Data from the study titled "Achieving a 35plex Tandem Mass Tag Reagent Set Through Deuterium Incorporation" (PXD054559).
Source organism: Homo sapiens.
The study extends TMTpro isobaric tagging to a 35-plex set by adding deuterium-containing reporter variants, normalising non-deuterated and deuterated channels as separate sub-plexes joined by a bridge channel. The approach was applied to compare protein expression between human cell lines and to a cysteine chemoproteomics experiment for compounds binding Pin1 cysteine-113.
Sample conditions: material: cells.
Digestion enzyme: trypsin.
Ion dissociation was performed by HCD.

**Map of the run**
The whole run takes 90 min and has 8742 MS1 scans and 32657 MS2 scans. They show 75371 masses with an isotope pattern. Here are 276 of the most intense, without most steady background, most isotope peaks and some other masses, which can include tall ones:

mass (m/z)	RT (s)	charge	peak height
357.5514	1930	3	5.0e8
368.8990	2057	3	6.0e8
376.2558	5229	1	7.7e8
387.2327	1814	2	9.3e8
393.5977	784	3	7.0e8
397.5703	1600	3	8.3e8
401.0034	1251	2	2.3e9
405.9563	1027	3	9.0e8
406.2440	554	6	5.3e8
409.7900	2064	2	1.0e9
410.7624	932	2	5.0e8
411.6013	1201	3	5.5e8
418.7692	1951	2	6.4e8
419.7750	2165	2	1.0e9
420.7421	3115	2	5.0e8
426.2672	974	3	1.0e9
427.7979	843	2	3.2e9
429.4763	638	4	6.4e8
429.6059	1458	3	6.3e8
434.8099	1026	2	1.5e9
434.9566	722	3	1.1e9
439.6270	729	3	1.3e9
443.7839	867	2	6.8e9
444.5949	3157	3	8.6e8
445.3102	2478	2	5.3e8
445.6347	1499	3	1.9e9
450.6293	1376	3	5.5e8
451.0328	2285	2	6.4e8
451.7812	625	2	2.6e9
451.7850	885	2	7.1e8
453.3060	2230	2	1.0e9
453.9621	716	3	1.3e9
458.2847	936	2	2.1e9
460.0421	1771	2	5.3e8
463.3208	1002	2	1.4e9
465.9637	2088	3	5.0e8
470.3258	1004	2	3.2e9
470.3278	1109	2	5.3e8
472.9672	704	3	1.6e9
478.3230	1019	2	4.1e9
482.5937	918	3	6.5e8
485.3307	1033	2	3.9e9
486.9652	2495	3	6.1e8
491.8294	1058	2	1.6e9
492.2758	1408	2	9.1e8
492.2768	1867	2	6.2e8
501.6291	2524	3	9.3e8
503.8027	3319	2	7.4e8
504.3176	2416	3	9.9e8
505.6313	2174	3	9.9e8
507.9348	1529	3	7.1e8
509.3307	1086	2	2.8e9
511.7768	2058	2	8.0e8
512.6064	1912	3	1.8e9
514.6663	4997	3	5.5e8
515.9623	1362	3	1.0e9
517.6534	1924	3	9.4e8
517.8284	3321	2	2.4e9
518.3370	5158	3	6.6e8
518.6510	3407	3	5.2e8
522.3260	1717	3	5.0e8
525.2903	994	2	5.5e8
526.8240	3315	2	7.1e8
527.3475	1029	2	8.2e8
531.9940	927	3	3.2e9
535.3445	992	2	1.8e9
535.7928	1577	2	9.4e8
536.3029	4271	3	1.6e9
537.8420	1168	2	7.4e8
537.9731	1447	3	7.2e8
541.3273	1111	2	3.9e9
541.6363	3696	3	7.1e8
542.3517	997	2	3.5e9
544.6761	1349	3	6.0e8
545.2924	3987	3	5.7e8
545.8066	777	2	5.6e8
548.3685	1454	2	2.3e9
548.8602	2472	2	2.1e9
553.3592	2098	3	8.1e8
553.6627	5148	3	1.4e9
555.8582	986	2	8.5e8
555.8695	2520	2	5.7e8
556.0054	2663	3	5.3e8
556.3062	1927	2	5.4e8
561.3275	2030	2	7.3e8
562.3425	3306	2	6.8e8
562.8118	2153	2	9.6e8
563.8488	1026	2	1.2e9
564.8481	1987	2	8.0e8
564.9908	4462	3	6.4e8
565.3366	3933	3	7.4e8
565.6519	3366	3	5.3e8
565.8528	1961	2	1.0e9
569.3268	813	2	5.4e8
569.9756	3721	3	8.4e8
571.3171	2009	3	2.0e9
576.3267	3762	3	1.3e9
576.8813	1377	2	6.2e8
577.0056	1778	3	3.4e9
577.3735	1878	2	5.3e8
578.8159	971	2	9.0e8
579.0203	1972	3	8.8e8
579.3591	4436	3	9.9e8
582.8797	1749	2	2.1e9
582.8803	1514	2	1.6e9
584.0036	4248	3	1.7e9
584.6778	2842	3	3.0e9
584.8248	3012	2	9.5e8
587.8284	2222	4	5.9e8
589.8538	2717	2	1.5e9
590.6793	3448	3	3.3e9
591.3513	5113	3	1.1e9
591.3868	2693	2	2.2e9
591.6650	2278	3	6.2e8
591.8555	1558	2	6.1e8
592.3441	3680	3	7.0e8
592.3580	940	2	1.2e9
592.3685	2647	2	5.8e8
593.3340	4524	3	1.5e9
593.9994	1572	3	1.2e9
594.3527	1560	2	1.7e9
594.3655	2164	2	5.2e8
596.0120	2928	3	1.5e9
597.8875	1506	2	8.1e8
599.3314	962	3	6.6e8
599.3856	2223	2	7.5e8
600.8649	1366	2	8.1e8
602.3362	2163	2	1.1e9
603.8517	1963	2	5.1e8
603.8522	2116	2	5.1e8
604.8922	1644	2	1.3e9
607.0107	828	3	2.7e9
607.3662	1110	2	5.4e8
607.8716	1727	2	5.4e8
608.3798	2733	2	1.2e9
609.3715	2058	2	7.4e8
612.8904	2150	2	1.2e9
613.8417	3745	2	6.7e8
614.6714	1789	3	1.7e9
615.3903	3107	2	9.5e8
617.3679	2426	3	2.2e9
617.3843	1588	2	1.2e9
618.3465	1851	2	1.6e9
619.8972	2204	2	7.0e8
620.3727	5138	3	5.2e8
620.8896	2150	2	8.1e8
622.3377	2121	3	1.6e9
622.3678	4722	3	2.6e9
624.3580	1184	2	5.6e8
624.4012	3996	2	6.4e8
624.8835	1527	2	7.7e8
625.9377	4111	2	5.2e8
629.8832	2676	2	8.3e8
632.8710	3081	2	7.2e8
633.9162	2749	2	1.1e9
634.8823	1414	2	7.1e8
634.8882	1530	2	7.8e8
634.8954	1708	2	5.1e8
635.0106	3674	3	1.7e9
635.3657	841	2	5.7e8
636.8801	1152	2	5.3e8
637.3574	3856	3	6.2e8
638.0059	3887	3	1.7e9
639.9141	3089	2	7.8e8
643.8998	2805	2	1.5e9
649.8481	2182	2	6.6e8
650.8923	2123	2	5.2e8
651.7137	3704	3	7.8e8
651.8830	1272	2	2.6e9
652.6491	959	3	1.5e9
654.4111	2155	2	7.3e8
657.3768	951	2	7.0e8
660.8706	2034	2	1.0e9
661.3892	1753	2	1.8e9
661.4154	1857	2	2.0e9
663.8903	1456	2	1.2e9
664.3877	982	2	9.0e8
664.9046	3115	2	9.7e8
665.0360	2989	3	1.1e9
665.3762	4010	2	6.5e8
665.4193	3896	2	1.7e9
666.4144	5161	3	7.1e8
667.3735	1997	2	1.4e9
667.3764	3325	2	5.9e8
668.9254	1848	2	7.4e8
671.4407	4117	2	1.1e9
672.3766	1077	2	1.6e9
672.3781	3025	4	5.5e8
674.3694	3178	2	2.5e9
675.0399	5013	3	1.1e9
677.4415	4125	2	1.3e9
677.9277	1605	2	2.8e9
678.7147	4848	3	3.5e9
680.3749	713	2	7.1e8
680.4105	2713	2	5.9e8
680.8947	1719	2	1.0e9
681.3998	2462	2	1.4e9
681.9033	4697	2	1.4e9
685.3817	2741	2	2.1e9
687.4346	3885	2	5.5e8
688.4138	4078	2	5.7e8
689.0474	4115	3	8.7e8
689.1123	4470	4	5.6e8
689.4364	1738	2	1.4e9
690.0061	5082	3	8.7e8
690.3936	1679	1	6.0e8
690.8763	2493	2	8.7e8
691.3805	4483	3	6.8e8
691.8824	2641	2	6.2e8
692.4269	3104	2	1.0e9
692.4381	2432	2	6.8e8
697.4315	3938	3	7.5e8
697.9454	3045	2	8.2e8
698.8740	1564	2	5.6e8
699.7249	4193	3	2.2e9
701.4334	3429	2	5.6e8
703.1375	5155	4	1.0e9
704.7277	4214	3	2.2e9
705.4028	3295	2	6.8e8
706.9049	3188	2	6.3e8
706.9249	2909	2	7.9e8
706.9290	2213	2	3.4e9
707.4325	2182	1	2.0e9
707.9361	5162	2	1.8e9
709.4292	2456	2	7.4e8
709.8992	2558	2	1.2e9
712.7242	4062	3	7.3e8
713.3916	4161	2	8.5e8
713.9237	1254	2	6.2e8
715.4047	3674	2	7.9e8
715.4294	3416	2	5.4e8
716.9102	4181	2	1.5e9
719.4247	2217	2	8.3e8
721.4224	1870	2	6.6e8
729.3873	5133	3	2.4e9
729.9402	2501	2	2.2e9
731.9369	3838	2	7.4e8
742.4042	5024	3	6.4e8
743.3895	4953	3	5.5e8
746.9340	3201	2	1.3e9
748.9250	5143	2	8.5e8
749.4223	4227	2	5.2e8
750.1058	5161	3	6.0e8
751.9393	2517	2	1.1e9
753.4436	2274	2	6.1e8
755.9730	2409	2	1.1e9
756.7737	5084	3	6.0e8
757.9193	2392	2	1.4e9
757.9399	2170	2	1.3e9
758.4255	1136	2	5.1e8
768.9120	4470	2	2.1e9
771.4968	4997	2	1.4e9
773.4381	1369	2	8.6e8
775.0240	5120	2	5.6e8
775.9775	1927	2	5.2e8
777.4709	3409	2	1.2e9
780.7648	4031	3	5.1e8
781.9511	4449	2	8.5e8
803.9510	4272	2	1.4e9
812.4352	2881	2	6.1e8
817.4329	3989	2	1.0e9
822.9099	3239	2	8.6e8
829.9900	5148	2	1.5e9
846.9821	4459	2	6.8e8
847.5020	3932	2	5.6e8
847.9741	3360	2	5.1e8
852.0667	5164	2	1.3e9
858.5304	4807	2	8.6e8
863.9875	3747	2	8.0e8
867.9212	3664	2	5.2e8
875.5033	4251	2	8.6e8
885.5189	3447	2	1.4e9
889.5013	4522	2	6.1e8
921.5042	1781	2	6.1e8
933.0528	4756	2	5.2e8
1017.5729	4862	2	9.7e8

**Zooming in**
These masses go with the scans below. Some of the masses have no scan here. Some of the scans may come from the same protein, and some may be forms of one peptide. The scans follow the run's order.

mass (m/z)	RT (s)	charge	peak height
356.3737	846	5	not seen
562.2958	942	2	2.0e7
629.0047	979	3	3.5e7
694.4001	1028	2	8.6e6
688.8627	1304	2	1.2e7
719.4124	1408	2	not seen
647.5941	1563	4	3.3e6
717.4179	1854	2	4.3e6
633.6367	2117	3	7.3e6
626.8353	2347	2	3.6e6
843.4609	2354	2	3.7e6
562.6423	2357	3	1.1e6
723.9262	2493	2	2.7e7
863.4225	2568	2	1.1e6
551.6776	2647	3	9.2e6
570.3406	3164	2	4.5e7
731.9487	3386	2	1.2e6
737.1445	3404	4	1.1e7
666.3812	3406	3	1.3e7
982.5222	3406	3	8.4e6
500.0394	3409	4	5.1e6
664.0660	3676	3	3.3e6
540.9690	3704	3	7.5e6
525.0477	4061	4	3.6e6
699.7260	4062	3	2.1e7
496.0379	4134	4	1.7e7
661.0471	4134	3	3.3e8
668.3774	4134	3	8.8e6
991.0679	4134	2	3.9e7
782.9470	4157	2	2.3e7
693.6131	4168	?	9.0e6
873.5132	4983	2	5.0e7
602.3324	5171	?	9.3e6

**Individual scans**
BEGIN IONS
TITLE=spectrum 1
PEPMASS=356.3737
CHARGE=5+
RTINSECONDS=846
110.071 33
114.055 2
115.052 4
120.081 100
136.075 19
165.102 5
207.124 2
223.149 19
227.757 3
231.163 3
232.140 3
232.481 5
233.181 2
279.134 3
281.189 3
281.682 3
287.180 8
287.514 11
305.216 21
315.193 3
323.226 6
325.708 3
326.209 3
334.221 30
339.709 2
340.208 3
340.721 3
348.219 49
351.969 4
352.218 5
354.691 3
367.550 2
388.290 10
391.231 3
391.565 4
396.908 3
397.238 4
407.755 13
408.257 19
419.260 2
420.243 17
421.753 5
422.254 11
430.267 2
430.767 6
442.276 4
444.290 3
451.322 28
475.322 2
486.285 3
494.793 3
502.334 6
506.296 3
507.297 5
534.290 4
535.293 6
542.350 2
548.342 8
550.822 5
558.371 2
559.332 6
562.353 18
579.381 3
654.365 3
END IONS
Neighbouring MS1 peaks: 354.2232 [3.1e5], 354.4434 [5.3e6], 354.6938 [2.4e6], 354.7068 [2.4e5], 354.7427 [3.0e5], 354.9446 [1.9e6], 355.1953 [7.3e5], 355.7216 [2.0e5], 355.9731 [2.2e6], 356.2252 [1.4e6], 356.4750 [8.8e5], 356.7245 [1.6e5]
Labelled peaks: 232.140 -> y(2) +GR, 442.276 -> b(1) +[+304.2071]-H, 354.691 -> b(3)^2 +HE, 110.071 -> imm. H, 136.075 -> imm. Y, 305.216 -> whole tag
Possible identities: {"[+304.2071]-HHEYYLHM[+15.9949]DGR": 0.85}
From: ATP-binding cassette sub-family D member 3 (ABCD3, P28288)

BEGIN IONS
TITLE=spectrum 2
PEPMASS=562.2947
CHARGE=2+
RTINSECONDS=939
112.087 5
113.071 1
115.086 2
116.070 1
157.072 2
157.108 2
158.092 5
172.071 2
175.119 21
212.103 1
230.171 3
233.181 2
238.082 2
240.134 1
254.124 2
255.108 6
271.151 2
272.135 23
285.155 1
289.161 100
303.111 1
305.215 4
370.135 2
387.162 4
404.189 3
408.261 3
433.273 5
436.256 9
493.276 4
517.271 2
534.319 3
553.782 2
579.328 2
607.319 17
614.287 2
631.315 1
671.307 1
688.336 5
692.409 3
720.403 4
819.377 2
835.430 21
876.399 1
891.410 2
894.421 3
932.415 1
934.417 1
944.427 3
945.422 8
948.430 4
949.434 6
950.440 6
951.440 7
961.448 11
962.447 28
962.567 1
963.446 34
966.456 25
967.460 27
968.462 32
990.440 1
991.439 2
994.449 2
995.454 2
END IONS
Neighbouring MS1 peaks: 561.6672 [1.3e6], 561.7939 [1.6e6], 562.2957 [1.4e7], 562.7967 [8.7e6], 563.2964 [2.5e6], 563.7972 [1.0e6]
Labelled peaks: 175.119 -> y(1) +R, 289.161 -> y(2) +N, 404.189 -> y(3) +D, 517.271 -> y(4) +L, 631.315 -> y(5) +N, 688.336 -> y(6) +G, 436.256 -> b(1) +[+304.2071]-M, 493.276 -> b(2) +G, 607.319 -> b(3) +N, 720.403 -> b(4) +L, 835.430 -> b(5) +D, 157.108 -> y(1)-H2O, 158.092 -> y(1)-NH3, 271.151 -> y(2)-H2O, 272.135 -> y(2)-NH3, 387.162 -> y(3)-NH3, 614.287 -> y(5)-NH3, 671.307 -> y(6)-NH3, 408.261 -> a(1), 579.328 -> a(3), 692.409 -> a(4), 553.782 -> precursor-NH3^2, 172.071 -> internal-GN, 285.155 -> internal-GNL, 112.087 -> imm. R-NH3, 305.215 -> whole tag
Possible identities: {"[+304.2071]-MGNLDNR": 0.99}
From: ATP-binding cassette sub-family D member 3 (ABCD3, P28288)

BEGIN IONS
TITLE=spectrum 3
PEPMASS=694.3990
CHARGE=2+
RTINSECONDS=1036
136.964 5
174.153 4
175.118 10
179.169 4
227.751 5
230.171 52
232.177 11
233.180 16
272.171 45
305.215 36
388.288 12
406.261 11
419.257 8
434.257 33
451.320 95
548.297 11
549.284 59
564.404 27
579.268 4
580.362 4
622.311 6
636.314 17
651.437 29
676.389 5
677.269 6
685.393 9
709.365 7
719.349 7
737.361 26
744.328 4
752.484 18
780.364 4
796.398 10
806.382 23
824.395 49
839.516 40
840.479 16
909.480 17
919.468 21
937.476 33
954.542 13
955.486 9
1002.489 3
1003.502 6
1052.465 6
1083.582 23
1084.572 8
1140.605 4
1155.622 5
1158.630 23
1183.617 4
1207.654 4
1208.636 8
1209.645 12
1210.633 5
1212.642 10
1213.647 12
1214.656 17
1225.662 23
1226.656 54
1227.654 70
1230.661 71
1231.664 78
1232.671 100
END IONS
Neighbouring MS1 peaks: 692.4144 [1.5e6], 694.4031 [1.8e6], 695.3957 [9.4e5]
Labelled peaks: 451.320 -> y(1) +K[+304.2071], 564.404 -> y(2) +I, 651.437 -> y(3) +S, 752.484 -> y(4) +T, 839.516 -> y(5) +S, 954.542 -> y(6) +D, 434.257 -> b(1) +[+304.2071]-E, 549.284 -> b(2) +D, 636.314 -> b(3) +S, 737.361 -> b(4) +T, 824.395 -> b(5) +S, 937.476 -> b(6) +I, 719.349 -> b(4)-H2O, 806.382 -> b(5)-H2O, 919.468 -> b(6)-H2O, 406.261 -> a(1), 709.365 -> a(4), 796.398 -> a(5), 909.480 -> a(6), 685.393 -> precursor-H2O^2, 305.215 -> whole tag
Possible identities: {"[+304.2071]-EDSTSIK[+304.2071]": 0.99}
From: Oxidation resistance protein 1 (OXR1, Q8N573)

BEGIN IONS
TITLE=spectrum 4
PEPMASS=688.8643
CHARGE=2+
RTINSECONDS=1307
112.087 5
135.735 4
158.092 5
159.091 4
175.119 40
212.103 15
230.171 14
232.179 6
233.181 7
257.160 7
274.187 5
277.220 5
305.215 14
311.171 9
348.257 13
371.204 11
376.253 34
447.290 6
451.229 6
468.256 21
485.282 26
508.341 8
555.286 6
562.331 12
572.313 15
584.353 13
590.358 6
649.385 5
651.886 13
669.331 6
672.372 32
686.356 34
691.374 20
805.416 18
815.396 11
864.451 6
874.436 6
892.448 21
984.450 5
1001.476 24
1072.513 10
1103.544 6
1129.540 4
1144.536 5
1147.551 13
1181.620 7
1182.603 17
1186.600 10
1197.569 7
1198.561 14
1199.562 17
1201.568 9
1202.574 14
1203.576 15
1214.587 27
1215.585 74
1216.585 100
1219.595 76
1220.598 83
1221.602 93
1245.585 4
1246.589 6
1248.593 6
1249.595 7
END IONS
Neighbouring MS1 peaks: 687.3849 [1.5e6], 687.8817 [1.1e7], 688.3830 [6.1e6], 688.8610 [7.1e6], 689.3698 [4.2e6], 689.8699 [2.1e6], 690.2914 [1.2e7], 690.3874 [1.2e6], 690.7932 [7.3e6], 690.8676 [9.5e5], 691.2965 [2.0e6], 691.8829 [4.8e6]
Labelled peaks: 175.119 -> y(1) +R, 274.187 -> y(2) +V, 485.282 -> y(4) +PN, 572.313 -> y(5) +S, 686.356 -> y(6) +N, 815.396 -> y(7) +E, 1001.476 -> y(8) +W, 376.253 -> b(1) +[+304.2071]-A, 562.331 -> b(2) +W, 691.374 -> b(3) +E, 805.416 -> b(4) +N, 892.448 -> b(5) +S, 1103.544 -> b(7) +PN, 158.092 -> y(1)-NH3, 257.160 -> y(2)-NH3, 371.204 -> y(3)-NH3, 468.256 -> y(4)-NH3, 555.286 -> y(5)-NH3, 669.331 -> y(6)-NH3, 984.450 -> y(8)-NH3, 874.436 -> b(5)-H2O, 348.257 -> a(1), 864.451 -> a(5), 311.171 -> internal-PNV, 112.087 -> imm. R-NH3, 159.091 -> imm. W, 305.215 -> whole tag
Possible identities: {"[+304.2071]-AWENSPNVR": 0.99}
From: Protein PRRC2C (PRRC2C, Q9Y520)

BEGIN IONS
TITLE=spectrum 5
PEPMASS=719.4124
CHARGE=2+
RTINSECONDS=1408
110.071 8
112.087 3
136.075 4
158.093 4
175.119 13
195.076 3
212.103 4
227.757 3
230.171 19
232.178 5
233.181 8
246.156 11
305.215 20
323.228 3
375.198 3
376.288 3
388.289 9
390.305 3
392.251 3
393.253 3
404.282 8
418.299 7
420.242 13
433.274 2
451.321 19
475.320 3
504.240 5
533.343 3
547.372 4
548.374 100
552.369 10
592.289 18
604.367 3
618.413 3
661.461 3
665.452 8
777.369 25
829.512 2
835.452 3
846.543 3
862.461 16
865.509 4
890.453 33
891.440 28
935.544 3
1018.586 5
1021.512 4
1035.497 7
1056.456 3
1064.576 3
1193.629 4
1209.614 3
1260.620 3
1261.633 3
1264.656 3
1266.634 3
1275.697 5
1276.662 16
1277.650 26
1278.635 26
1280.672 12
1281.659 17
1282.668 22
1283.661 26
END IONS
Labelled peaks: 451.321 -> y(1) +K[+304.2071], 548.374 -> y(2) +P, 661.461 -> y(3) +L, 846.543 -> y(5) +QG, 1018.586 -> y(7) +GD, 420.242 -> b(1) +[+304.2071]-D, 592.289 -> b(3) +GD, 777.369 -> b(5) +QG, 890.453 -> b(6) +L, 829.512 -> y(5)-NH3, 392.251 -> a(1), 862.461 -> a(6), 305.215 -> whole tag
Possible identities: {"[+304.2071]-DGDQGLPK[+304.2071]": 0.95}
From: FAST kinase domain-containing protein 3, mitochondrial (FASTKD3, Q14CZ7)

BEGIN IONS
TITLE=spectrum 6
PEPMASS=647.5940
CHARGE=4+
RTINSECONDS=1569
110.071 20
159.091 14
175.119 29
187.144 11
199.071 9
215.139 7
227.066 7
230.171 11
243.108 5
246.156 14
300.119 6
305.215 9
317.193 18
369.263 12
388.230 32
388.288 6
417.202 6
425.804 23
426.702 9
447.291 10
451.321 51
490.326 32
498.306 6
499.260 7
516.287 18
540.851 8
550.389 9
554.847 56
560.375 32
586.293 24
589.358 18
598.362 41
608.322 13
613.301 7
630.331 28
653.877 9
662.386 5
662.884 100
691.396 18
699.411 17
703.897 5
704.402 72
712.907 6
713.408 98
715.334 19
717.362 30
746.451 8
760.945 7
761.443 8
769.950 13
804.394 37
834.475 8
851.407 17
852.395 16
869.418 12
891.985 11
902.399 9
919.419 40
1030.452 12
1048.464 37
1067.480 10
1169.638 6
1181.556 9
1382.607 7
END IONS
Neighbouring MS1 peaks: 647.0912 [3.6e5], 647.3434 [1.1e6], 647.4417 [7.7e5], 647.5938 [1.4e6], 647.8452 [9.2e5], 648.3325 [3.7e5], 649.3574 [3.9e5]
Labelled peaks: 175.119 -> y(1) +R, 246.156 -> y(2) +A, 317.193 -> y(3) +A, 388.230 -> y(4) +A, 516.287 -> y(5) +Q, 630.331 -> y(6) +N, 717.362 -> y(7) +S, 804.394 -> y(8) +S, 919.419 -> y(9) +D, 1048.464 -> y(10) +E, 369.263 -> b(1)^2 +[+304.2071]-K[+304.2071], 425.804 -> b(2)^2 +I, 490.326 -> b(3)^2 +E, 554.847 -> b(4)^2 +E, 598.362 -> b(5)^2 +S, 662.884 -> b(6)^2 +E, 713.408 -> b(7)^2 +T, 769.950 -> b(8)^2 +I, 834.475 -> b(9)^2 +E, 891.985 -> b(10)^2 +D, 499.260 -> y(5)-NH3, 613.301 -> y(6)-NH3, 902.399 -> y(9)-NH3, 1030.452 -> y(10)-H2O, 589.358 -> b(5)-H2O^2, 653.877 -> b(6)-H2O^2, 704.402 -> b(7)-H2O^2, 760.945 -> b(8)-H2O^2, 761.443 -> b(8)-NH3^2, 187.144 -> internal-TI-CO, 215.139 -> internal-TI, 243.108 -> internal-NQ, 305.215 -> whole tag
Possible identities: {"[+304.2071]-K[+304.2071]IEESETIEDSSNQAAAR selected as M+1": 0.99}
From: Oxidation resistance protein 1 (OXR1, Q8N573)

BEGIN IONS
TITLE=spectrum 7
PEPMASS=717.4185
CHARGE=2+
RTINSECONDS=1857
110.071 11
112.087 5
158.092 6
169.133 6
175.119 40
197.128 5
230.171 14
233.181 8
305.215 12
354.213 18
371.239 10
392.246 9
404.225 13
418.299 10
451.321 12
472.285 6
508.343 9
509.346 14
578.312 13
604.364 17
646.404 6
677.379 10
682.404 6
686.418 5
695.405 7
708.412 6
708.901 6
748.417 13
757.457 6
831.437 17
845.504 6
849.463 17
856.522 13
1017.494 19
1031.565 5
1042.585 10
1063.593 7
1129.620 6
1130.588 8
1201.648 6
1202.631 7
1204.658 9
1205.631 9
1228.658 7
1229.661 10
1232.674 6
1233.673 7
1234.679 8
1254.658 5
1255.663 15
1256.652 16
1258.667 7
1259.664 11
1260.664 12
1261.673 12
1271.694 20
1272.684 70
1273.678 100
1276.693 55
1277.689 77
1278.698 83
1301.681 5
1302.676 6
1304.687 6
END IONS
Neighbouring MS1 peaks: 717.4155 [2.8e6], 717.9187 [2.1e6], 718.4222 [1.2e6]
Labelled peaks: 175.119 -> y(1) +R, 371.239 -> y(3) +PV, 472.285 -> y(4) +T, 686.418 -> y(6) +TI, 757.457 -> y(7) +A, 856.522 -> y(8) +V, 1042.585 -> y(10) +GE, 392.246 -> b(1) +[+304.2071]-S, 578.312 -> b(3) +GE, 677.379 -> b(4) +V, 748.417 -> b(5) +A, 849.463 -> b(6) +T, 1063.593 -> b(8) +IT, 158.092 -> y(1)-NH3, 354.213 -> y(3)-NH3, 708.412 -> precursor-H2O^2, 708.901 -> precursor-NH3^2, 112.087 -> imm. R-NH3, 305.215 -> whole tag
Possible identities: {"[+304.2071]-SGEVATITPVR": 0.99}
From: Protein Daple (CCDC88C, Q9P219)

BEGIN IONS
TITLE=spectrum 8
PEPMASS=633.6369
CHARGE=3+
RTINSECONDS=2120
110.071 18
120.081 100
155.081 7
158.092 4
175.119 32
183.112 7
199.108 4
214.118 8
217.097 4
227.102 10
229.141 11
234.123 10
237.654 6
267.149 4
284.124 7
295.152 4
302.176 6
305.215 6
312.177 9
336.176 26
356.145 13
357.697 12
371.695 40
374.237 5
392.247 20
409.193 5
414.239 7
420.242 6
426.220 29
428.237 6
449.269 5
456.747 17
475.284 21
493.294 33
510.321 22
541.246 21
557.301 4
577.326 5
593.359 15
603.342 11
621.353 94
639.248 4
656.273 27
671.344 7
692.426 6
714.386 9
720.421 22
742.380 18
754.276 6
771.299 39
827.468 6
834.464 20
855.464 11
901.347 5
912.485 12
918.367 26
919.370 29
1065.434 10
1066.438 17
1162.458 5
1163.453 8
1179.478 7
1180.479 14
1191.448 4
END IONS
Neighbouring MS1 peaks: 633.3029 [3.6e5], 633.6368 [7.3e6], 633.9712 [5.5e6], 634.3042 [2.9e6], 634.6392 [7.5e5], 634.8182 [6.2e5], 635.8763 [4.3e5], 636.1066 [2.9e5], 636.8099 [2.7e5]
Labelled peaks: 175.119 -> y(1) +R, 312.177 -> y(2) +H, 426.220 -> y(3) +N, 541.246 -> y(4) +D, 656.273 -> y(5) +D, 771.299 -> y(6) +D, 918.367 -> y(7) +F, 1065.434 -> y(8) +F, 1179.478 -> y(9) +N, 392.247 -> b(1) +[+304.2071]-S, 493.294 -> b(2) +T, 621.353 -> b(3) +Q, 720.421 -> b(4) +V, 834.464 -> b(5) +N, 158.092 -> y(1)-NH3, 295.152 -> y(2)-NH3, 409.193 -> y(3)-NH3, 639.248 -> y(5)-NH3, 754.276 -> y(6)-NH3, 901.347 -> y(7)-NH3, 1162.458 -> y(9)-NH3, 475.284 -> b(2)-H2O, 603.342 -> b(3)-H2O, 593.359 -> a(3), 692.426 -> a(4), 214.118 -> internal-VN, 110.071 -> imm. H, 120.081 -> imm. F, 305.215 -> whole tag, 919.370 -> y(7)+i
Possible identities: {"[+304.2071]-STQVNFFDDDNHR": 0.99}
From: Serine/threonine-protein kinase SMG1 (SMG1, Q96Q15)

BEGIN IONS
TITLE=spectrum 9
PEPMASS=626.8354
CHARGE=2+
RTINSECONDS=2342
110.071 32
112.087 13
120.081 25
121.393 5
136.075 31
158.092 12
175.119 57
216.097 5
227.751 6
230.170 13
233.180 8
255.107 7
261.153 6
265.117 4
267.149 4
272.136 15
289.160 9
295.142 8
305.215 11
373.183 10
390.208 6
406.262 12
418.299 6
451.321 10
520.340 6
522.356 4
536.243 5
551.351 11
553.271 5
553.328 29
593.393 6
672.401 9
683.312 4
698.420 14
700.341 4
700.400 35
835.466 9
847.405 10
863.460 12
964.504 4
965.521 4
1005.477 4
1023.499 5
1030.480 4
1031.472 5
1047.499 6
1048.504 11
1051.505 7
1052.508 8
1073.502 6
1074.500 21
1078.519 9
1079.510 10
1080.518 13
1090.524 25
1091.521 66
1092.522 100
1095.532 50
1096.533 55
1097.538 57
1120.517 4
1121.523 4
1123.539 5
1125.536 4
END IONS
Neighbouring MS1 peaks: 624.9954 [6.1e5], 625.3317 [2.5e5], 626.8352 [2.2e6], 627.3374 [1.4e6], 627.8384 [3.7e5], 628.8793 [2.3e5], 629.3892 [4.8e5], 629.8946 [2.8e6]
Labelled peaks: 175.119 -> y(1) +R, 289.160 -> y(2) +N, 390.208 -> y(3) +T, 553.271 -> y(4) +Y, 700.341 -> y(5) +F, 847.405 -> y(6) +F, 406.262 -> b(1) +[+304.2071]-T, 553.328 -> b(2) +F, 700.400 -> b(3) +F, 863.460 -> b(4) +Y, 964.504 -> b(5) +T, 158.092 -> y(1)-NH3, 272.136 -> y(2)-NH3, 373.183 -> y(3)-NH3, 536.243 -> y(4)-NH3, 683.312 -> y(5)-NH3, 672.401 -> a(3), 835.466 -> a(4), 112.087 -> imm. R-NH3, 120.081 -> imm. F, 136.075 -> imm. Y, 305.215 -> whole tag
Possible identities: {"[+304.2071]-TFFYTNR": 0.99}
From: Serine/threonine-protein kinase SMG1 (SMG1, Q96Q15)

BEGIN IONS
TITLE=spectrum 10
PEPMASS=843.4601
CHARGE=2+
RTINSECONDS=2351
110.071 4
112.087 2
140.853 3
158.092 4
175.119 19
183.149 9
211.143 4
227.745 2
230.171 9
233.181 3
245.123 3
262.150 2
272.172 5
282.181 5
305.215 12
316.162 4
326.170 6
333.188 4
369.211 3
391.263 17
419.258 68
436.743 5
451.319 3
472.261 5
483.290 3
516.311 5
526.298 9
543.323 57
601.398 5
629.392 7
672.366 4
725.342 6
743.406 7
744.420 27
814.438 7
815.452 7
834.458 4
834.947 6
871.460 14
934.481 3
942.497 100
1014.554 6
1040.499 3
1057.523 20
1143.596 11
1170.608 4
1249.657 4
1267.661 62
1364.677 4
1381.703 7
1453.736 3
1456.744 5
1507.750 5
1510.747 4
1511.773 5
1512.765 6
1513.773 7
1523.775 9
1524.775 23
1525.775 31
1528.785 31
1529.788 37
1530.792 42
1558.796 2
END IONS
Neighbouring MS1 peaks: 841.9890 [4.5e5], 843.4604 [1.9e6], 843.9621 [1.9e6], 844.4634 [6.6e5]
Labelled peaks: 175.119 -> y(1) +R, 262.150 -> y(2) +S, 333.188 -> y(3) +A, 543.323 -> y(5) +PI, 672.366 -> y(6) +E, 743.406 -> y(7) +A, 814.438 -> y(8) +A, 871.460 -> y(9) +G, 942.497 -> y(10) +A, 1057.523 -> y(11) +D, 1170.608 -> y(12) +L, 1267.661 -> y(13) +P, 419.258 -> b(1) +[+304.2071]-N, 516.311 -> b(2) +P, 629.392 -> b(3) +L, 744.420 -> b(4) +D, 815.452 -> b(5) +A, 1014.554 -> b(8) +GAA, 1143.596 -> b(9) +E, 158.092 -> y(1)-NH3, 245.123 -> y(2)-NH3, 316.162 -> y(3)-NH3, 526.298 -> y(5)-NH3, 1040.499 -> y(11)-NH3, 1249.657 -> y(13)-H2O, 391.263 -> a(1), 601.398 -> a(3), 834.458 -> precursor-H2O^2, 834.947 -> precursor-NH3^2, 183.149 -> internal-PL-CO, 211.143 -> internal-PL, 282.181 -> internal-PIA, 326.170 -> internal-PLD, 369.211 -> internal-PIAS, 112.087 -> imm. R-NH3, 305.215 -> whole tag
Possible identities: {"[+304.2071]-NPLDAGAAEPIASR": 0.99}
From: Citron Rho-interacting kinase (CIT, O14578)

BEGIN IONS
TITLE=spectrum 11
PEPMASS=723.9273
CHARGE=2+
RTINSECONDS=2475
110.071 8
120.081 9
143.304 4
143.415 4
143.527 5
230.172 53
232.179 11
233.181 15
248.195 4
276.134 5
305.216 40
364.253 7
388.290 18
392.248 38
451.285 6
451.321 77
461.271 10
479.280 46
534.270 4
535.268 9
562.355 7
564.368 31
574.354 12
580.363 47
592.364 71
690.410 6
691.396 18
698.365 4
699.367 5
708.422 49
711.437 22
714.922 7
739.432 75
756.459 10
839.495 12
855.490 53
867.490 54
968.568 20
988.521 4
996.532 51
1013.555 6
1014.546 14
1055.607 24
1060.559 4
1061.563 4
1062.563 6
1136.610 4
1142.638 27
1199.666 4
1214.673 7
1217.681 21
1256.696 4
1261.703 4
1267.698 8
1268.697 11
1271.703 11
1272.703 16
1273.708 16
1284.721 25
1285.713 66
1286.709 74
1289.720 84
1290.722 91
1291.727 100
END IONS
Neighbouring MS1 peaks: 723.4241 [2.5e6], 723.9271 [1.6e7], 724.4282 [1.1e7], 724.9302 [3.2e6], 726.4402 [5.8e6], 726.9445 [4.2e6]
Labelled peaks: 451.321 -> y(1) +K[+304.2071], 580.363 -> y(2) +E, 708.422 -> y(3) +Q, 855.490 -> y(4) +F, 968.568 -> y(5) +L, 1055.607 -> y(6) +S, 392.248 -> b(1) +[+304.2071]-S, 479.280 -> b(2) +S, 592.364 -> b(3) +L, 739.432 -> b(4) +F, 867.490 -> b(5) +Q, 996.532 -> b(6) +E, 562.355 -> y(2)-H2O, 690.410 -> y(3)-H2O, 691.396 -> y(3)-NH3, 461.271 -> b(2)-H2O, 574.354 -> b(3)-H2O, 364.253 -> a(1), 451.285 -> a(2), 564.368 -> a(3), 711.437 -> a(4), 839.495 -> a(5), 714.922 -> precursor-H2O^2, 276.134 -> internal-FQ, 120.081 -> imm. F, 305.216 -> whole tag
Possible identities: {"[+304.2071]-SSLFQEK[+304.2071]": 0.99}
From: Egl nine homolog 1 (EGLN1, Q9GZT9)

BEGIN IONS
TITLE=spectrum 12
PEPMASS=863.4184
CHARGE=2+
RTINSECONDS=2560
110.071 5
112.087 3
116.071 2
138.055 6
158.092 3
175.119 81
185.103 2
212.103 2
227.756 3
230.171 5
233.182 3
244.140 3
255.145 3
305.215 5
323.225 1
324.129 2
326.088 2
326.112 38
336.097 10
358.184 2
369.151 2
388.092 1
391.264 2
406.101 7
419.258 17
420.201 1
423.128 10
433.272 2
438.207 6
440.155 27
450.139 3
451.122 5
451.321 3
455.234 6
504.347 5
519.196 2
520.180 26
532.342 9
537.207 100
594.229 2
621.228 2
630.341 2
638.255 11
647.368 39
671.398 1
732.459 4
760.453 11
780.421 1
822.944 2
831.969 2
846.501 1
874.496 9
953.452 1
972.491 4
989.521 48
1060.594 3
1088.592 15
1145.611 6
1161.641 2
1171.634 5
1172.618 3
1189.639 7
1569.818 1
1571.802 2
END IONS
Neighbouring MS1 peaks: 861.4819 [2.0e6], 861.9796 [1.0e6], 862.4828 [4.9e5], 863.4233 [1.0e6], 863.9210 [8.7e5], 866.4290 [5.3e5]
Labelled peaks: 175.119 -> y(1) +R, 326.112 -> y(2) +C[+47.9847], 440.155 -> y(3) +N, 537.207 -> y(4) +P, 638.255 -> y(5) +T, 419.258 -> b(1) +[+304.2071]-N, 532.342 -> b(2) +I, 647.368 -> b(3) +D, 760.453 -> b(4) +I, 874.496 -> b(5) +N, 989.521 -> b(6) +D, 1088.592 -> b(7) +V, 1189.639 -> b(8) +T, 158.092 -> y(1)-NH3, 423.128 -> y(3)-NH3, 519.196 -> y(4)-H2O, 520.180 -> y(4)-NH3, 621.228 -> y(5)-NH3, 630.341 -> b(3)-NH3, 972.491 -> b(6)-NH3, 1171.634 -> b(8)-H2O, 1172.618 -> b(8)-NH3, 391.264 -> a(1), 504.347 -> a(2), 732.459 -> a(4), 846.501 -> a(5), 1060.594 -> a(7), 1161.641 -> a(8), 212.103 -> internal-PN, 112.087 -> imm. R-NH3, 305.215 -> whole tag
Possible identities: {"[+304.2071]-NIDINDVTPNC[+47.9847]R": 0.90}
From: 26S proteasome regulatory subunit 8 (PSMC5, P62195)

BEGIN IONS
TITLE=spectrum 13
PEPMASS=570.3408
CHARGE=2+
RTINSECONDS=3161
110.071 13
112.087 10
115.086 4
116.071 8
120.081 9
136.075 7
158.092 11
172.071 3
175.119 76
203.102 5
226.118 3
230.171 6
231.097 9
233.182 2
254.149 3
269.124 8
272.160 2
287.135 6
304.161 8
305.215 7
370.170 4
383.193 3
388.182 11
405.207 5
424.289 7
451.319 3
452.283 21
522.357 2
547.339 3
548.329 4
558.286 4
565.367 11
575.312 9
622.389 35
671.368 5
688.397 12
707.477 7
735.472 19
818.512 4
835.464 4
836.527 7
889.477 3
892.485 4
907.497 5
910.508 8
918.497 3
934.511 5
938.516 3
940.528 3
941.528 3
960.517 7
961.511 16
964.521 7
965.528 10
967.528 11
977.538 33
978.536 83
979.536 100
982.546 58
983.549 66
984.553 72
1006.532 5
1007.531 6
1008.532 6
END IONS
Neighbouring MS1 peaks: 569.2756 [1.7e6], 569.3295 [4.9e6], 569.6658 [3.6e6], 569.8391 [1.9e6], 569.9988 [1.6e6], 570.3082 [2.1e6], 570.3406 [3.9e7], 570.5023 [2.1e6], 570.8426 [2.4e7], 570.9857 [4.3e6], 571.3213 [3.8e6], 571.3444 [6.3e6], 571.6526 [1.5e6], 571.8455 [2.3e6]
Labelled peaks: 175.119 -> y(1) +R, 304.161 -> y(2) +E, 405.207 -> y(3) +T, 575.312 -> y(5) +GL, 688.397 -> y(6) +L, 452.283 -> b(1) +[+304.2071]-F, 565.367 -> b(2) +L, 622.389 -> b(3) +G, 735.472 -> b(4) +L, 836.527 -> b(5) +T, 158.092 -> y(1)-NH3, 287.135 -> y(2)-NH3, 388.182 -> y(3)-NH3, 558.286 -> y(5)-NH3, 671.368 -> y(6)-NH3, 818.512 -> b(5)-H2O, 424.289 -> a(1), 707.477 -> a(4), 254.149 -> internal-GLT-H2O, 272.160 -> internal-GLT, 112.087 -> imm. R-NH3, 120.081 -> imm. F, 305.215 -> whole tag
Possible identities: {"[+304.2071]-FLGLTER": 0.99}
From: Epoxide hydrolase 1 (EPHX1, P07099)

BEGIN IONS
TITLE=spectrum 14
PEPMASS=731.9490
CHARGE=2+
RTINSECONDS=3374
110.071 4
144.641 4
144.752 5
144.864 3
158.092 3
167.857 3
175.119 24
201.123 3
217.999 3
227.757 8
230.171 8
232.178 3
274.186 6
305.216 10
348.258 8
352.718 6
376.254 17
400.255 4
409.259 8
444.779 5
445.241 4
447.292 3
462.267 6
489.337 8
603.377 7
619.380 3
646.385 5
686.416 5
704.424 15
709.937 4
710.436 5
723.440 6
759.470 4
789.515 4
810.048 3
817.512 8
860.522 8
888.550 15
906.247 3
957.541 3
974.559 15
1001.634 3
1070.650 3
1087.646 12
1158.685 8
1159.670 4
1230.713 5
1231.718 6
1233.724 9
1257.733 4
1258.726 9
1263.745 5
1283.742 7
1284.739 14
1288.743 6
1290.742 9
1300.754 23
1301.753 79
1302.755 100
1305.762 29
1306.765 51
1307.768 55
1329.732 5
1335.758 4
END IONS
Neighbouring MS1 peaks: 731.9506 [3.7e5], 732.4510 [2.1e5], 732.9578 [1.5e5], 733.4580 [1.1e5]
Labelled peaks: 175.119 -> y(1) +R, 274.186 -> y(2) +V, 462.267 -> y(4) +ST, 646.385 -> y(6) +AL, 759.470 -> y(7) +L, 860.522 -> y(8) +T, 974.559 -> y(9) +N, 1087.646 -> y(10) +I, 376.254 -> b(1) +[+304.2071]-A, 489.337 -> b(2) +I, 603.377 -> b(3) +N, 704.424 -> b(4) +T, 817.512 -> b(5) +L, 888.550 -> b(6) +A, 1001.634 -> b(7) +L, 158.092 -> y(1)-NH3, 445.241 -> y(4)-NH3, 957.541 -> y(9)-NH3, 686.416 -> b(4)-H2O, 1070.650 -> b(8)-H2O, 348.258 -> a(1), 789.515 -> a(5), 723.440 -> precursor-NH3^2, 305.216 -> whole tag
Possible identities: {"[+304.2071]-AINTLALSTVR": 0.99}
From: Negative elongation factor B (NELFB, Q8WX92)

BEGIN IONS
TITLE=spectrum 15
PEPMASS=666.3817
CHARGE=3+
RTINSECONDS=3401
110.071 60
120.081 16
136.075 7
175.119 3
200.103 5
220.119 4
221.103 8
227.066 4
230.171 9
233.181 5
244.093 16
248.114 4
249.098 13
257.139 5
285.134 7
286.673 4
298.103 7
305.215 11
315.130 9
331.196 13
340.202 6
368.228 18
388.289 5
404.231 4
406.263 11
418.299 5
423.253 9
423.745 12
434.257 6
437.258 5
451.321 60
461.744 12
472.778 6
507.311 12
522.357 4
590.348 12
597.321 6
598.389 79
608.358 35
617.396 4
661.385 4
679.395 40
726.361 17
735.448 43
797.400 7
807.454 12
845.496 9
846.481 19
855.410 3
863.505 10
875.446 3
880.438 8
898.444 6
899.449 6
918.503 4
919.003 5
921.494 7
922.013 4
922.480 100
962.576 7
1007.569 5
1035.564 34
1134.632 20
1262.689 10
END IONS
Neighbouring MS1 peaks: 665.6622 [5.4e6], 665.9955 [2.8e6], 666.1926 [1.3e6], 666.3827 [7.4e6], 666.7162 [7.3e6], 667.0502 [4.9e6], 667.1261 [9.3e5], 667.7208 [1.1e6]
Labelled peaks: 451.321 -> y(1) +K[+304.2071], 598.389 -> y(2) +F, 735.448 -> y(3) +H, 368.228 -> y(3)^2, 863.505 -> y(4) +Q, 962.576 -> y(5) +V, 406.263 -> b(1) +[+304.2071]-T, 507.311 -> b(2) +T, 608.358 -> b(3) +T, 679.395 -> b(4) +A, 807.454 -> b(5) +Q, 922.480 -> b(6) +D, 1035.564 -> b(7) +L, 1134.632 -> b(8) +V, 1262.689 -> b(9) +Q, 845.496 -> y(4)-H2O, 846.481 -> y(4)-NH3, 423.745 -> y(4)-NH3^2, 590.348 -> b(3)-H2O, 661.385 -> b(4)-H2O, 1007.569 -> a(7), 200.103 -> internal-AQ, 244.093 -> internal-QD, 257.139 -> internal-HF-CO, 285.134 -> internal-HF, 315.130 -> internal-AQD, 110.071 -> imm. H, 120.081 -> imm. F, 305.215 -> whole tag
Possible identities: {"[+304.2071]-TTTAQDLVQHFK[+304.2071]": 0.99}
From: Serine/threonine-protein kinase SMG1 (SMG1, Q96Q15)

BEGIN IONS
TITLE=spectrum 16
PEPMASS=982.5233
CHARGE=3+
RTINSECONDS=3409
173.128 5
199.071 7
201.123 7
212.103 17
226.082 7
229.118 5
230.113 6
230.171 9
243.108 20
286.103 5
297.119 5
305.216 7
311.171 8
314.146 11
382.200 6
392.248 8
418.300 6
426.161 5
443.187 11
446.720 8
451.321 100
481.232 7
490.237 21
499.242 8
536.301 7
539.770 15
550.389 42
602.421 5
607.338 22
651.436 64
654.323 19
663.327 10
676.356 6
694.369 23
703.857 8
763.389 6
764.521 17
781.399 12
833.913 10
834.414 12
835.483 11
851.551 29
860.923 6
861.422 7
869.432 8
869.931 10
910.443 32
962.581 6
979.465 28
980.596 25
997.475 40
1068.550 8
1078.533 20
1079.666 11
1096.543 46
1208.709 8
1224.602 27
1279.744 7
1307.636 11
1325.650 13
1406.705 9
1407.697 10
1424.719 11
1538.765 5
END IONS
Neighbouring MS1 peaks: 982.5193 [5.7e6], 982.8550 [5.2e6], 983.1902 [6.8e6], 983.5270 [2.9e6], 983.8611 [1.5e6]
Labelled peaks: 451.321 -> y(1) +K[+304.2071], 550.389 -> y(2) +V, 651.436 -> y(3) +T, 764.521 -> y(4) +L, 851.551 -> y(5) +S, 980.596 -> y(6) +E, 1079.666 -> y(7) +V, 1208.709 -> y(8) +E, 1279.744 -> y(9) +A, 392.248 -> b(1) +[+304.2071]-S, 536.301 -> b(3) +SG, 607.338 -> b(4) +A, 694.369 -> b(5) +S, 781.399 -> b(6) +S, 910.443 -> b(7) +E, 997.475 -> b(8) +S, 1096.543 -> b(9) +V, 1224.602 -> b(10) +Q, 1325.650 -> b(11) +T, 1424.719 -> b(12) +V, 1538.765 -> b(13) +N, 962.581 -> y(6)-H2O, 676.356 -> b(5)-H2O, 763.389 -> b(6)-H2O, 979.465 -> b(8)-H2O, 1078.533 -> b(9)-H2O, 1307.636 -> b(11)-H2O, 1406.705 -> b(12)-H2O, 1407.697 -> b(12)-NH3, 1068.550 -> a(9), 173.128 -> internal-TV-CO, 201.123 -> internal-TV, 212.103 -> internal-QT-H2O, 229.118 -> internal-EV, 230.113 -> internal-QT, 243.108 -> internal-NQ, 314.146 -> internal-NQA, 443.187 -> internal-NQAE, 305.216 -> whole tag
Possible identities: {"[+304.2071]-SSGASSESVQTVNQAEVESLTVK[+304.2071]": 0.99}
From: Oxidation resistance protein 1 (OXR1, Q8N573)

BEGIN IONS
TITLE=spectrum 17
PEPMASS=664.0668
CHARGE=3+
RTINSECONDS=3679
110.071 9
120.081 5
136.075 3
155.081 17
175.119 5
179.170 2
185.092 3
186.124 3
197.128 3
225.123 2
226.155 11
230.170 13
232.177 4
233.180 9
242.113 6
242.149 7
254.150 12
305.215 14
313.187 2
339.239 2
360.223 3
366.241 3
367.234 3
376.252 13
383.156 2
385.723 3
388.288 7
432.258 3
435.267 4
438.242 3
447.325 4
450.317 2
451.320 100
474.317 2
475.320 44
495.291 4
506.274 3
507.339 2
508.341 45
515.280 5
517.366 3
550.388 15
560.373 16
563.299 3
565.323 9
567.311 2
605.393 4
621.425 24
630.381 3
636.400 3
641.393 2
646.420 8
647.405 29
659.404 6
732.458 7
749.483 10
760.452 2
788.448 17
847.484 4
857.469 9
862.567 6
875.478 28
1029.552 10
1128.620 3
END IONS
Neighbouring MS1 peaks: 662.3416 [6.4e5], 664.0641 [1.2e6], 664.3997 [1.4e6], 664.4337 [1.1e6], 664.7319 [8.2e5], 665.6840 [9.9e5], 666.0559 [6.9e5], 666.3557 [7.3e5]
Labelled peaks: 451.320 -> y(1) +K[+304.2071], 508.341 -> y(2) +G, 621.425 -> y(3) +L, 749.483 -> y(4) +Q, 862.567 -> y(5) +L, 376.252 -> b(1) +[+304.2071]-A, 475.320 -> b(2) +V, 659.404 -> b(4) +PS, 788.448 -> b(5) +E, 875.478 -> b(6) +S, 1029.552 -> b(8) +PG, 1128.620 -> b(9) +V, 732.458 -> y(4)-NH3, 641.393 -> b(4)-H2O, 857.469 -> b(6)-H2O, 447.325 -> a(2), 760.452 -> a(5), 847.484 -> a(6), 155.081 -> internal-PG, 185.092 -> internal-PS, 197.128 -> internal-VP, 242.113 -> internal-SPG, 242.149 -> internal-LQ, 254.150 -> internal-PGV, 367.234 -> internal-PGVL, 495.291 -> internal-PGVLQ, 305.215 -> whole tag
Possible identities: {"[+304.2071]-AVPSESPGVLQLGK[+304.2071]": 0.99}
From: Golgin-45 (BLZF1, Q9H2G9)

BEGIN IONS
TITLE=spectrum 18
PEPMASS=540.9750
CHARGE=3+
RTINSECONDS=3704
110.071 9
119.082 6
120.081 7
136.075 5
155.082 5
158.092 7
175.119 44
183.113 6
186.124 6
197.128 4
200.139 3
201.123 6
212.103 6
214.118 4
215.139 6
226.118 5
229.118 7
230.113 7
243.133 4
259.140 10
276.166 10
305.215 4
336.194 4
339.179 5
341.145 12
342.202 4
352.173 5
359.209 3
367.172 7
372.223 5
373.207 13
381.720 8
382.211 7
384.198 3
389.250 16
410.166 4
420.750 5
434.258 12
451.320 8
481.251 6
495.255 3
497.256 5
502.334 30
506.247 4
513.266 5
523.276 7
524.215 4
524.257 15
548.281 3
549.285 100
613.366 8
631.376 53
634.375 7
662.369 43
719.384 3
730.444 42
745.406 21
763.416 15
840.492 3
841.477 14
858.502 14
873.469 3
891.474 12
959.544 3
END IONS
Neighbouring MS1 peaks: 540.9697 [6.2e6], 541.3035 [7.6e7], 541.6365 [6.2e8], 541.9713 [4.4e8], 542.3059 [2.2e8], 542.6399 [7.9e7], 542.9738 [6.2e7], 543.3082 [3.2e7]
Labelled peaks: 175.119 -> y(1) +R, 276.166 -> y(2) +T, 389.250 -> y(3) +L, 502.334 -> y(4) +L, 631.376 -> y(5) +E, 730.444 -> y(6) +V, 858.502 -> y(7) +Q, 959.544 -> y(8) +T, 434.258 -> b(1) +[+304.2071]-E, 549.285 -> b(2) +D, 662.369 -> b(3) +L, 763.416 -> b(4) +T, 891.474 -> b(5) +Q, 158.092 -> y(1)-NH3, 259.140 -> y(2)-NH3, 372.223 -> y(3)-NH3, 186.124 -> y(3)-H2O^2, 613.366 -> y(5)-H2O, 840.492 -> y(7)-H2O, 841.477 -> y(7)-NH3, 420.750 -> y(7)-H2O^2, 745.406 -> b(4)-H2O, 873.469 -> b(5)-H2O, 634.375 -> a(3), 197.128 -> internal-LT-H2O, 201.123 -> internal-DL-CO, 212.103 -> internal-TQ-H2O, 215.139 -> internal-LT, 229.118 -> internal-DL, 230.113 -> internal-TQ, 243.133 -> internal-EL, 342.202 -> internal-VEL, 305.215 -> whole tag
Possible identities: {"[+304.2071]-EDLTQVELLTR": 0.99}
From: Centrosomal protein of 192 kDa (CEP192, Q8TEP8)

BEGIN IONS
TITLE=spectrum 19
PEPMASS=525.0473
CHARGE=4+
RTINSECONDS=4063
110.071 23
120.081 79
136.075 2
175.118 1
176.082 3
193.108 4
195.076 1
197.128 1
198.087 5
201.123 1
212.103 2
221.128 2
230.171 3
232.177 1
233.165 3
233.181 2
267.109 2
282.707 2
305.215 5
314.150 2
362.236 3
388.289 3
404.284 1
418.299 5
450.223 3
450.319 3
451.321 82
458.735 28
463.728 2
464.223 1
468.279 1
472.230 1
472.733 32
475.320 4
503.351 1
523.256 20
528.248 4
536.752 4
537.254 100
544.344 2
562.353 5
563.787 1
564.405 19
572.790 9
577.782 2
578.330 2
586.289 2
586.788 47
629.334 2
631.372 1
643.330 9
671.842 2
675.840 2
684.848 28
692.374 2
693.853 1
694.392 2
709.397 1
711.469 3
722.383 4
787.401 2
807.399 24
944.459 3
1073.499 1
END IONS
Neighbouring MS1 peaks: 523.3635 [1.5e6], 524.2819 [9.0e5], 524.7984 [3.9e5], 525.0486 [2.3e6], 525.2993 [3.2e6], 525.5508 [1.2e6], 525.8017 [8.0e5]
Labelled peaks: 451.321 -> y(1) +K[+304.2071], 564.405 -> y(2) +I, 282.707 -> y(2)^2, 711.469 -> y(3) +F, 418.299 -> b(1) +[+304.2071]-L, 578.330 -> b(2) +C[+57.0215], 692.374 -> b(3) +N, 807.399 -> b(4) +D, 944.459 -> b(5) +H, 472.733 -> b(5)^2, 1073.499 -> b(6) +E, 537.254 -> b(6)^2, 586.788 -> b(7)^2 +V, 643.330 -> b(8)^2 +L, 693.853 -> b(9)^2 +T, 694.392 -> y(9)-H2O^2, 463.728 -> b(5)-H2O^2, 464.223 -> b(5)-NH3^2, 528.248 -> b(6)-H2O^2, 577.782 -> b(7)-H2O^2, 684.848 -> b(9)-H2O^2, 267.109 -> internal-HE, 110.071 -> imm. H, 120.081 -> imm. F, 305.215 -> whole tag
Possible identities: {"[+304.2071]-LC[+57.0215]NDHEVLTFIK[+304.2071]": 0.99}
From: Heterogeneous nuclear ribonucleoprotein L-like (HNRNPLL, Q8WVV9)

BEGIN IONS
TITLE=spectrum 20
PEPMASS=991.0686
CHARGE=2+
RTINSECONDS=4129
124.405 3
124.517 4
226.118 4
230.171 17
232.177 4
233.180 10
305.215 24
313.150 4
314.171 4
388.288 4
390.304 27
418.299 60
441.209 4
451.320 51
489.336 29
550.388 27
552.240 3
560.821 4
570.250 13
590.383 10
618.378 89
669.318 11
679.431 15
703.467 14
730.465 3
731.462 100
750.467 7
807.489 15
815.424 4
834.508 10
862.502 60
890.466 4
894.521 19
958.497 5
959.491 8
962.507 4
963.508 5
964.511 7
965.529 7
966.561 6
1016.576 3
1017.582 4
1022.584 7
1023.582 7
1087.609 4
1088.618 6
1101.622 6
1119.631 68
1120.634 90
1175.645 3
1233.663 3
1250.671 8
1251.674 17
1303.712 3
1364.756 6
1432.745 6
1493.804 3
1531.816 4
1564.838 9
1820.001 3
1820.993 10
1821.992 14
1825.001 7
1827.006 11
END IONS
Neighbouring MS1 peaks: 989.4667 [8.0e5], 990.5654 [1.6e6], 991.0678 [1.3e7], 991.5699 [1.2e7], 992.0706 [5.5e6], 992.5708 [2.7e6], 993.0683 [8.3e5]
Labelled peaks: 451.320 -> y(1) +K[+304.2071], 550.388 -> y(2) +V, 679.431 -> y(3) +E, 750.467 -> y(4) +A, 807.489 -> y(5) +G, 894.521 -> y(6) +S, 1022.584 -> y(8) +GA, 1119.631 -> y(9) +P, 1250.671 -> y(10) +M, 418.299 -> b(1) +[+304.2071]-I, 489.336 -> b(2) +A, 618.378 -> b(3) +E, 731.462 -> b(4) +L, 862.502 -> b(5) +M, 1016.576 -> b(7) +PG, 1087.609 -> b(8) +A, 1101.622 -> y(9)-H2O, 390.304 -> a(1), 590.383 -> a(3), 703.467 -> a(4), 834.508 -> a(5), 226.118 -> internal-PGA, 313.150 -> internal-PGAS, 314.171 -> internal-AEL, 441.209 -> internal-PGASGA, 305.215 -> whole tag, 1017.582 -> b(7)+i, 1023.582 -> y(8)+i, 1120.634 -> y(9)+i
Possible identities: {"[+304.2071]-IAELMPGASGAEVK[+304.2071]": 0.99}
From: 26S proteasome regulatory subunit 8 (PSMC5, P62195)

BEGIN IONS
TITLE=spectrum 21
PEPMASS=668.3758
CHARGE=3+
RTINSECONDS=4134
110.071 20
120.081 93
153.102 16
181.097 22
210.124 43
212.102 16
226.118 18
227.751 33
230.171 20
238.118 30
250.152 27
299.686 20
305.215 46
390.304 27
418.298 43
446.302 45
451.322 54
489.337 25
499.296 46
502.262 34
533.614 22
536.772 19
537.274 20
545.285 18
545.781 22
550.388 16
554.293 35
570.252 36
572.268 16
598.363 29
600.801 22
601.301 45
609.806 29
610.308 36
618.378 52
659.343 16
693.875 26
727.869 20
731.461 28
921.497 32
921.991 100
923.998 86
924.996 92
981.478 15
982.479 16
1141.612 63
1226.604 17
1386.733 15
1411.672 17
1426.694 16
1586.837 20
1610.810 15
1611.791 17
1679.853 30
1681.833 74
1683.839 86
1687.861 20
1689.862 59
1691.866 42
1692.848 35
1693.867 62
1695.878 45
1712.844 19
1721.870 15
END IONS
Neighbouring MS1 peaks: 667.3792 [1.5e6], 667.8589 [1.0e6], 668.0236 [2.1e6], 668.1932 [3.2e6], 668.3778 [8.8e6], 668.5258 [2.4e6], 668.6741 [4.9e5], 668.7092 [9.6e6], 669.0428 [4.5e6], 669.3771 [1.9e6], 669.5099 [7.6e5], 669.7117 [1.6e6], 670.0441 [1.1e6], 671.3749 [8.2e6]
Labelled peaks: 451.322 -> y(1) +K[+304.2071], 550.388 -> y(2) +V, 1141.612 -> y(9), 418.298 -> b(1) +[+304.2071]-I, 489.337 -> b(2) +A, 618.378 -> b(3) +E, 731.461 -> b(4) +L, 390.304 -> a(1), 305.215 -> whole tag
Possible identities: {"[+304.2071]-IAELMPGASGAEVK[+304.2071] + a sodium ion in place of a proton (+21.982 Da) (site open)": 0.40}
From: 26S proteasome regulatory subunit 8 (PSMC5, P62195), if the peptide is right

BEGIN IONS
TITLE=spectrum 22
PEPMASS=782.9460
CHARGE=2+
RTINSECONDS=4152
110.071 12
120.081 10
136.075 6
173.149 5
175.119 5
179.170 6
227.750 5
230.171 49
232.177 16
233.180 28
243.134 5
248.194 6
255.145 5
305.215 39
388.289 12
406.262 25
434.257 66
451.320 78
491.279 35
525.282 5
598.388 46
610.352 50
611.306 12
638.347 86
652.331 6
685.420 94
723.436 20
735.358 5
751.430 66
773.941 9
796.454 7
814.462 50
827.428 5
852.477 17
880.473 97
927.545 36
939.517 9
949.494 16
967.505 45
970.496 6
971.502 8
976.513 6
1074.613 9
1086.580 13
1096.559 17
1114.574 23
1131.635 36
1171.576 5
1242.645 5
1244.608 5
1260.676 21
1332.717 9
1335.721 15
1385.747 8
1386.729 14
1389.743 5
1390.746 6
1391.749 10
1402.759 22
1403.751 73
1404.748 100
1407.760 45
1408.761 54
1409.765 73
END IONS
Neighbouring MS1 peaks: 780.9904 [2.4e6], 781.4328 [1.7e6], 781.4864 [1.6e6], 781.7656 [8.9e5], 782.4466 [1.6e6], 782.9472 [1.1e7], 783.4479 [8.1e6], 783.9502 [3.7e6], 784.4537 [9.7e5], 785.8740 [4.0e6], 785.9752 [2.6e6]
Labelled peaks: 451.320 -> y(1) +K[+304.2071], 598.388 -> y(2) +F, 685.420 -> y(3) +S, 814.462 -> y(4) +E, 927.545 -> y(5) +L, 1074.613 -> y(6) +F, 1131.635 -> y(7) +G, 434.257 -> b(1) +[+304.2071]-E, 491.279 -> b(2) +G, 638.347 -> b(3) +F, 751.430 -> b(4) +L, 880.473 -> b(5) +E, 967.505 -> b(6) +S, 1114.574 -> b(7) +F, 796.454 -> y(4)-H2O, 949.494 -> b(6)-H2O, 1096.559 -> b(7)-H2O, 406.262 -> a(1), 610.352 -> a(3), 723.436 -> a(4), 852.477 -> a(5), 1086.580 -> a(7), 773.941 -> precursor-H2O^2, 243.134 -> internal-LE, 120.081 -> imm. F, 305.215 -> whole tag
Possible identities: {"[+304.2071]-EGFLESFK[+304.2071]": 0.99}
From: Mitochondrial inner membrane protein OXA1L (OXA1L, Q15070)

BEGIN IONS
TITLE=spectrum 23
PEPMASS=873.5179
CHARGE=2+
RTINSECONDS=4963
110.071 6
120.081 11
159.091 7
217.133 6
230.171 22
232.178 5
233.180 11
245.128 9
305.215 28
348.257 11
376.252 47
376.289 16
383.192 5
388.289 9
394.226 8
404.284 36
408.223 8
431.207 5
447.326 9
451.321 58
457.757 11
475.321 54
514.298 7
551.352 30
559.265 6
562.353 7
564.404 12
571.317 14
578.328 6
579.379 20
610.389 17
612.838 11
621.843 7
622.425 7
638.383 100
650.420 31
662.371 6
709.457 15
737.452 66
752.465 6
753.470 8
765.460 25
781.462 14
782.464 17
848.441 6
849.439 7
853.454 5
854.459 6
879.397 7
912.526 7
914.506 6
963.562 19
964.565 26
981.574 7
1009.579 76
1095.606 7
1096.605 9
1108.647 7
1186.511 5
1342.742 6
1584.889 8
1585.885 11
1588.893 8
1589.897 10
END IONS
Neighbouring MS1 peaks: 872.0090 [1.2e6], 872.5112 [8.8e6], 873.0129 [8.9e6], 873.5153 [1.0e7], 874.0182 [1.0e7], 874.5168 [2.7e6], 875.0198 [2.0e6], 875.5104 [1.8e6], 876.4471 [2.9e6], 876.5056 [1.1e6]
Labelled peaks: 451.321 -> y(1) +K[+304.2071], 579.379 -> y(2) +Q, 765.460 -> y(3) +W, 912.526 -> y(4) +F, 1009.579 -> y(5) +P, 1108.647 -> y(6) +V, 376.252 -> b(1) +[+304.2071]-A, 475.321 -> b(2) +V, 638.383 -> b(3) +Y, 737.452 -> b(4) +V, 981.574 -> b(6) +PF, 562.353 -> y(2)-NH3, 963.562 -> b(6)-H2O, 348.257 -> a(1), 447.326 -> a(2), 610.389 -> a(3), 709.457 -> a(4), 217.133 -> internal-PF-CO, 245.128 -> internal-PF, 431.207 -> internal-PFW, 559.265 -> internal-PFWQ, 120.081 -> imm. F, 159.091 -> imm. W, 305.215 -> whole tag
Possible identities: {"[+304.2071]-AVYVPFWQK[+304.2071]": 0.99}
From: Transcription termination factor 1 (TTF1, Q15361)

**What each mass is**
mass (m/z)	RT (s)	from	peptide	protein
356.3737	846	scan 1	[+304.2071]-HHEYYLHM[+15.9949]DGR	ABCD3
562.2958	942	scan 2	[+304.2071]-MGNLDNR	ABCD3
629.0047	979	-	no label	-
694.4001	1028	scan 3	[+304.2071]-EDSTSIK[+304.2071]	OXR1
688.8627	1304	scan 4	[+304.2071]-AWENSPNVR	PRRC2C
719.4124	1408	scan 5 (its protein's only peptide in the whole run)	[+304.2071]-DGDQGLPK[+304.2071]	FASTKD3 (rests on one peptide)
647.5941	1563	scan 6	[+304.2071]-K[+304.2071]IEESETIEDSSNQAAAR selected as M+1	OXR1
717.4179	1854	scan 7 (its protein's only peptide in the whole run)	[+304.2071]-SGEVATITPVR	CCDC88C (rests on one peptide)
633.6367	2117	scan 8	[+304.2071]-STQVNFFDDDNHR	SMG1
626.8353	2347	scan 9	[+304.2071]-TFFYTNR	SMG1
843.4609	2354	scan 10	[+304.2071]-NPLDAGAAEPIASR	CIT
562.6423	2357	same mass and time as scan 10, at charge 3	[+304.2071]-NPLDAGAAEPIASR	CIT
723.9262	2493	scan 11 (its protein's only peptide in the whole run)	[+304.2071]-SSLFQEK[+304.2071]	EGLN1 (rests on one peptide)
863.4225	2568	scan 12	[+304.2071]-NIDINDVTPNC[+47.9847]R	PSMC5
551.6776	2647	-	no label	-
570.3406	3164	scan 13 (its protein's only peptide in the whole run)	[+304.2071]-FLGLTER	EPHX1 (rests on one peptide)
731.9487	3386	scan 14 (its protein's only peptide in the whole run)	[+304.2071]-AINTLALSTVR	NELFB (rests on one peptide)
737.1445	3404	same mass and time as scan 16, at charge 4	[+304.2071]-SSGASSESVQTVNQAEVESLTVK[+304.2071]	OXR1
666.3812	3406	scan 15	[+304.2071]-TTTAQDLVQHFK[+304.2071]	SMG1
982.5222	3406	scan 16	[+304.2071]-SSGASSESVQTVNQAEVESLTVK[+304.2071]	OXR1
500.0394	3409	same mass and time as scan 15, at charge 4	[+304.2071]-TTTAQDLVQHFK[+304.2071]	SMG1
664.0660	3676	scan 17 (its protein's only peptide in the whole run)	[+304.2071]-AVPSESPGVLQLGK[+304.2071]	BLZF1 (rests on one peptide)
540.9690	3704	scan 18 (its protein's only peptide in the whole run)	[+304.2071]-EDLTQVELLTR	CEP192 (rests on one peptide)
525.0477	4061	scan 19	[+304.2071]-LC[+57.0215]NDHEVLTFIK[+304.2071]	HNRNPLL
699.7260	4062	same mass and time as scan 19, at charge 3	[+304.2071]-LC[+57.0215]NDHEVLTFIK[+304.2071]	HNRNPLL
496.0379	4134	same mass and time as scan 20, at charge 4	[+304.2071]-IAELMPGASGAEVK[+304.2071]	PSMC5
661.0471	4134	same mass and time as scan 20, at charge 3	[+304.2071]-IAELMPGASGAEVK[+304.2071]	PSMC5
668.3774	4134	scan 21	[+304.2071]-IAELMPGASGAEVK[+304.2071] plus a sodium ion in place of a proton (+21.982 Da), site not determined (only a guess)	PSMC5, if the peptide is right
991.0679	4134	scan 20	[+304.2071]-IAELMPGASGAEVK[+304.2071]	PSMC5
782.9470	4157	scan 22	[+304.2071]-EGFLESFK[+304.2071]	OXA1L
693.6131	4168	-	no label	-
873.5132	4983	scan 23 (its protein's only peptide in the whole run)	[+304.2071]-AVYVPFWQK[+304.2071]	TTF1 (rests on one peptide)
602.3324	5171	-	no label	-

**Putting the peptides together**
- Scans 1 and 2: 2 peptides of ATP-binding cassette sub-family D member 3 (ABCD3, P28288). These scans cover residues 175-181 and 632-642 of its 659 residues.
- Scans 3, 6 and 16: 3 peptides of Oxidation resistance protein 1 (OXR1, Q8N573). These scans cover residues 363-385, 439-445 and 633-650 of its 874 residues.
- Scans 8, 9 and 15: 3 peptides of Serine/threonine-protein kinase SMG1 (SMG1, Q96Q15). These scans cover residues 1014-1020, 1456-1467 and 3002-3014 of its 3661 residues.
- Scans 12 and 20: 2 peptides of 26S proteasome regulatory subunit 8 (PSMC5, P62195). These scans cover residues 102-113 and 347-360 of its 406 residues. Scan 21 may belong here too.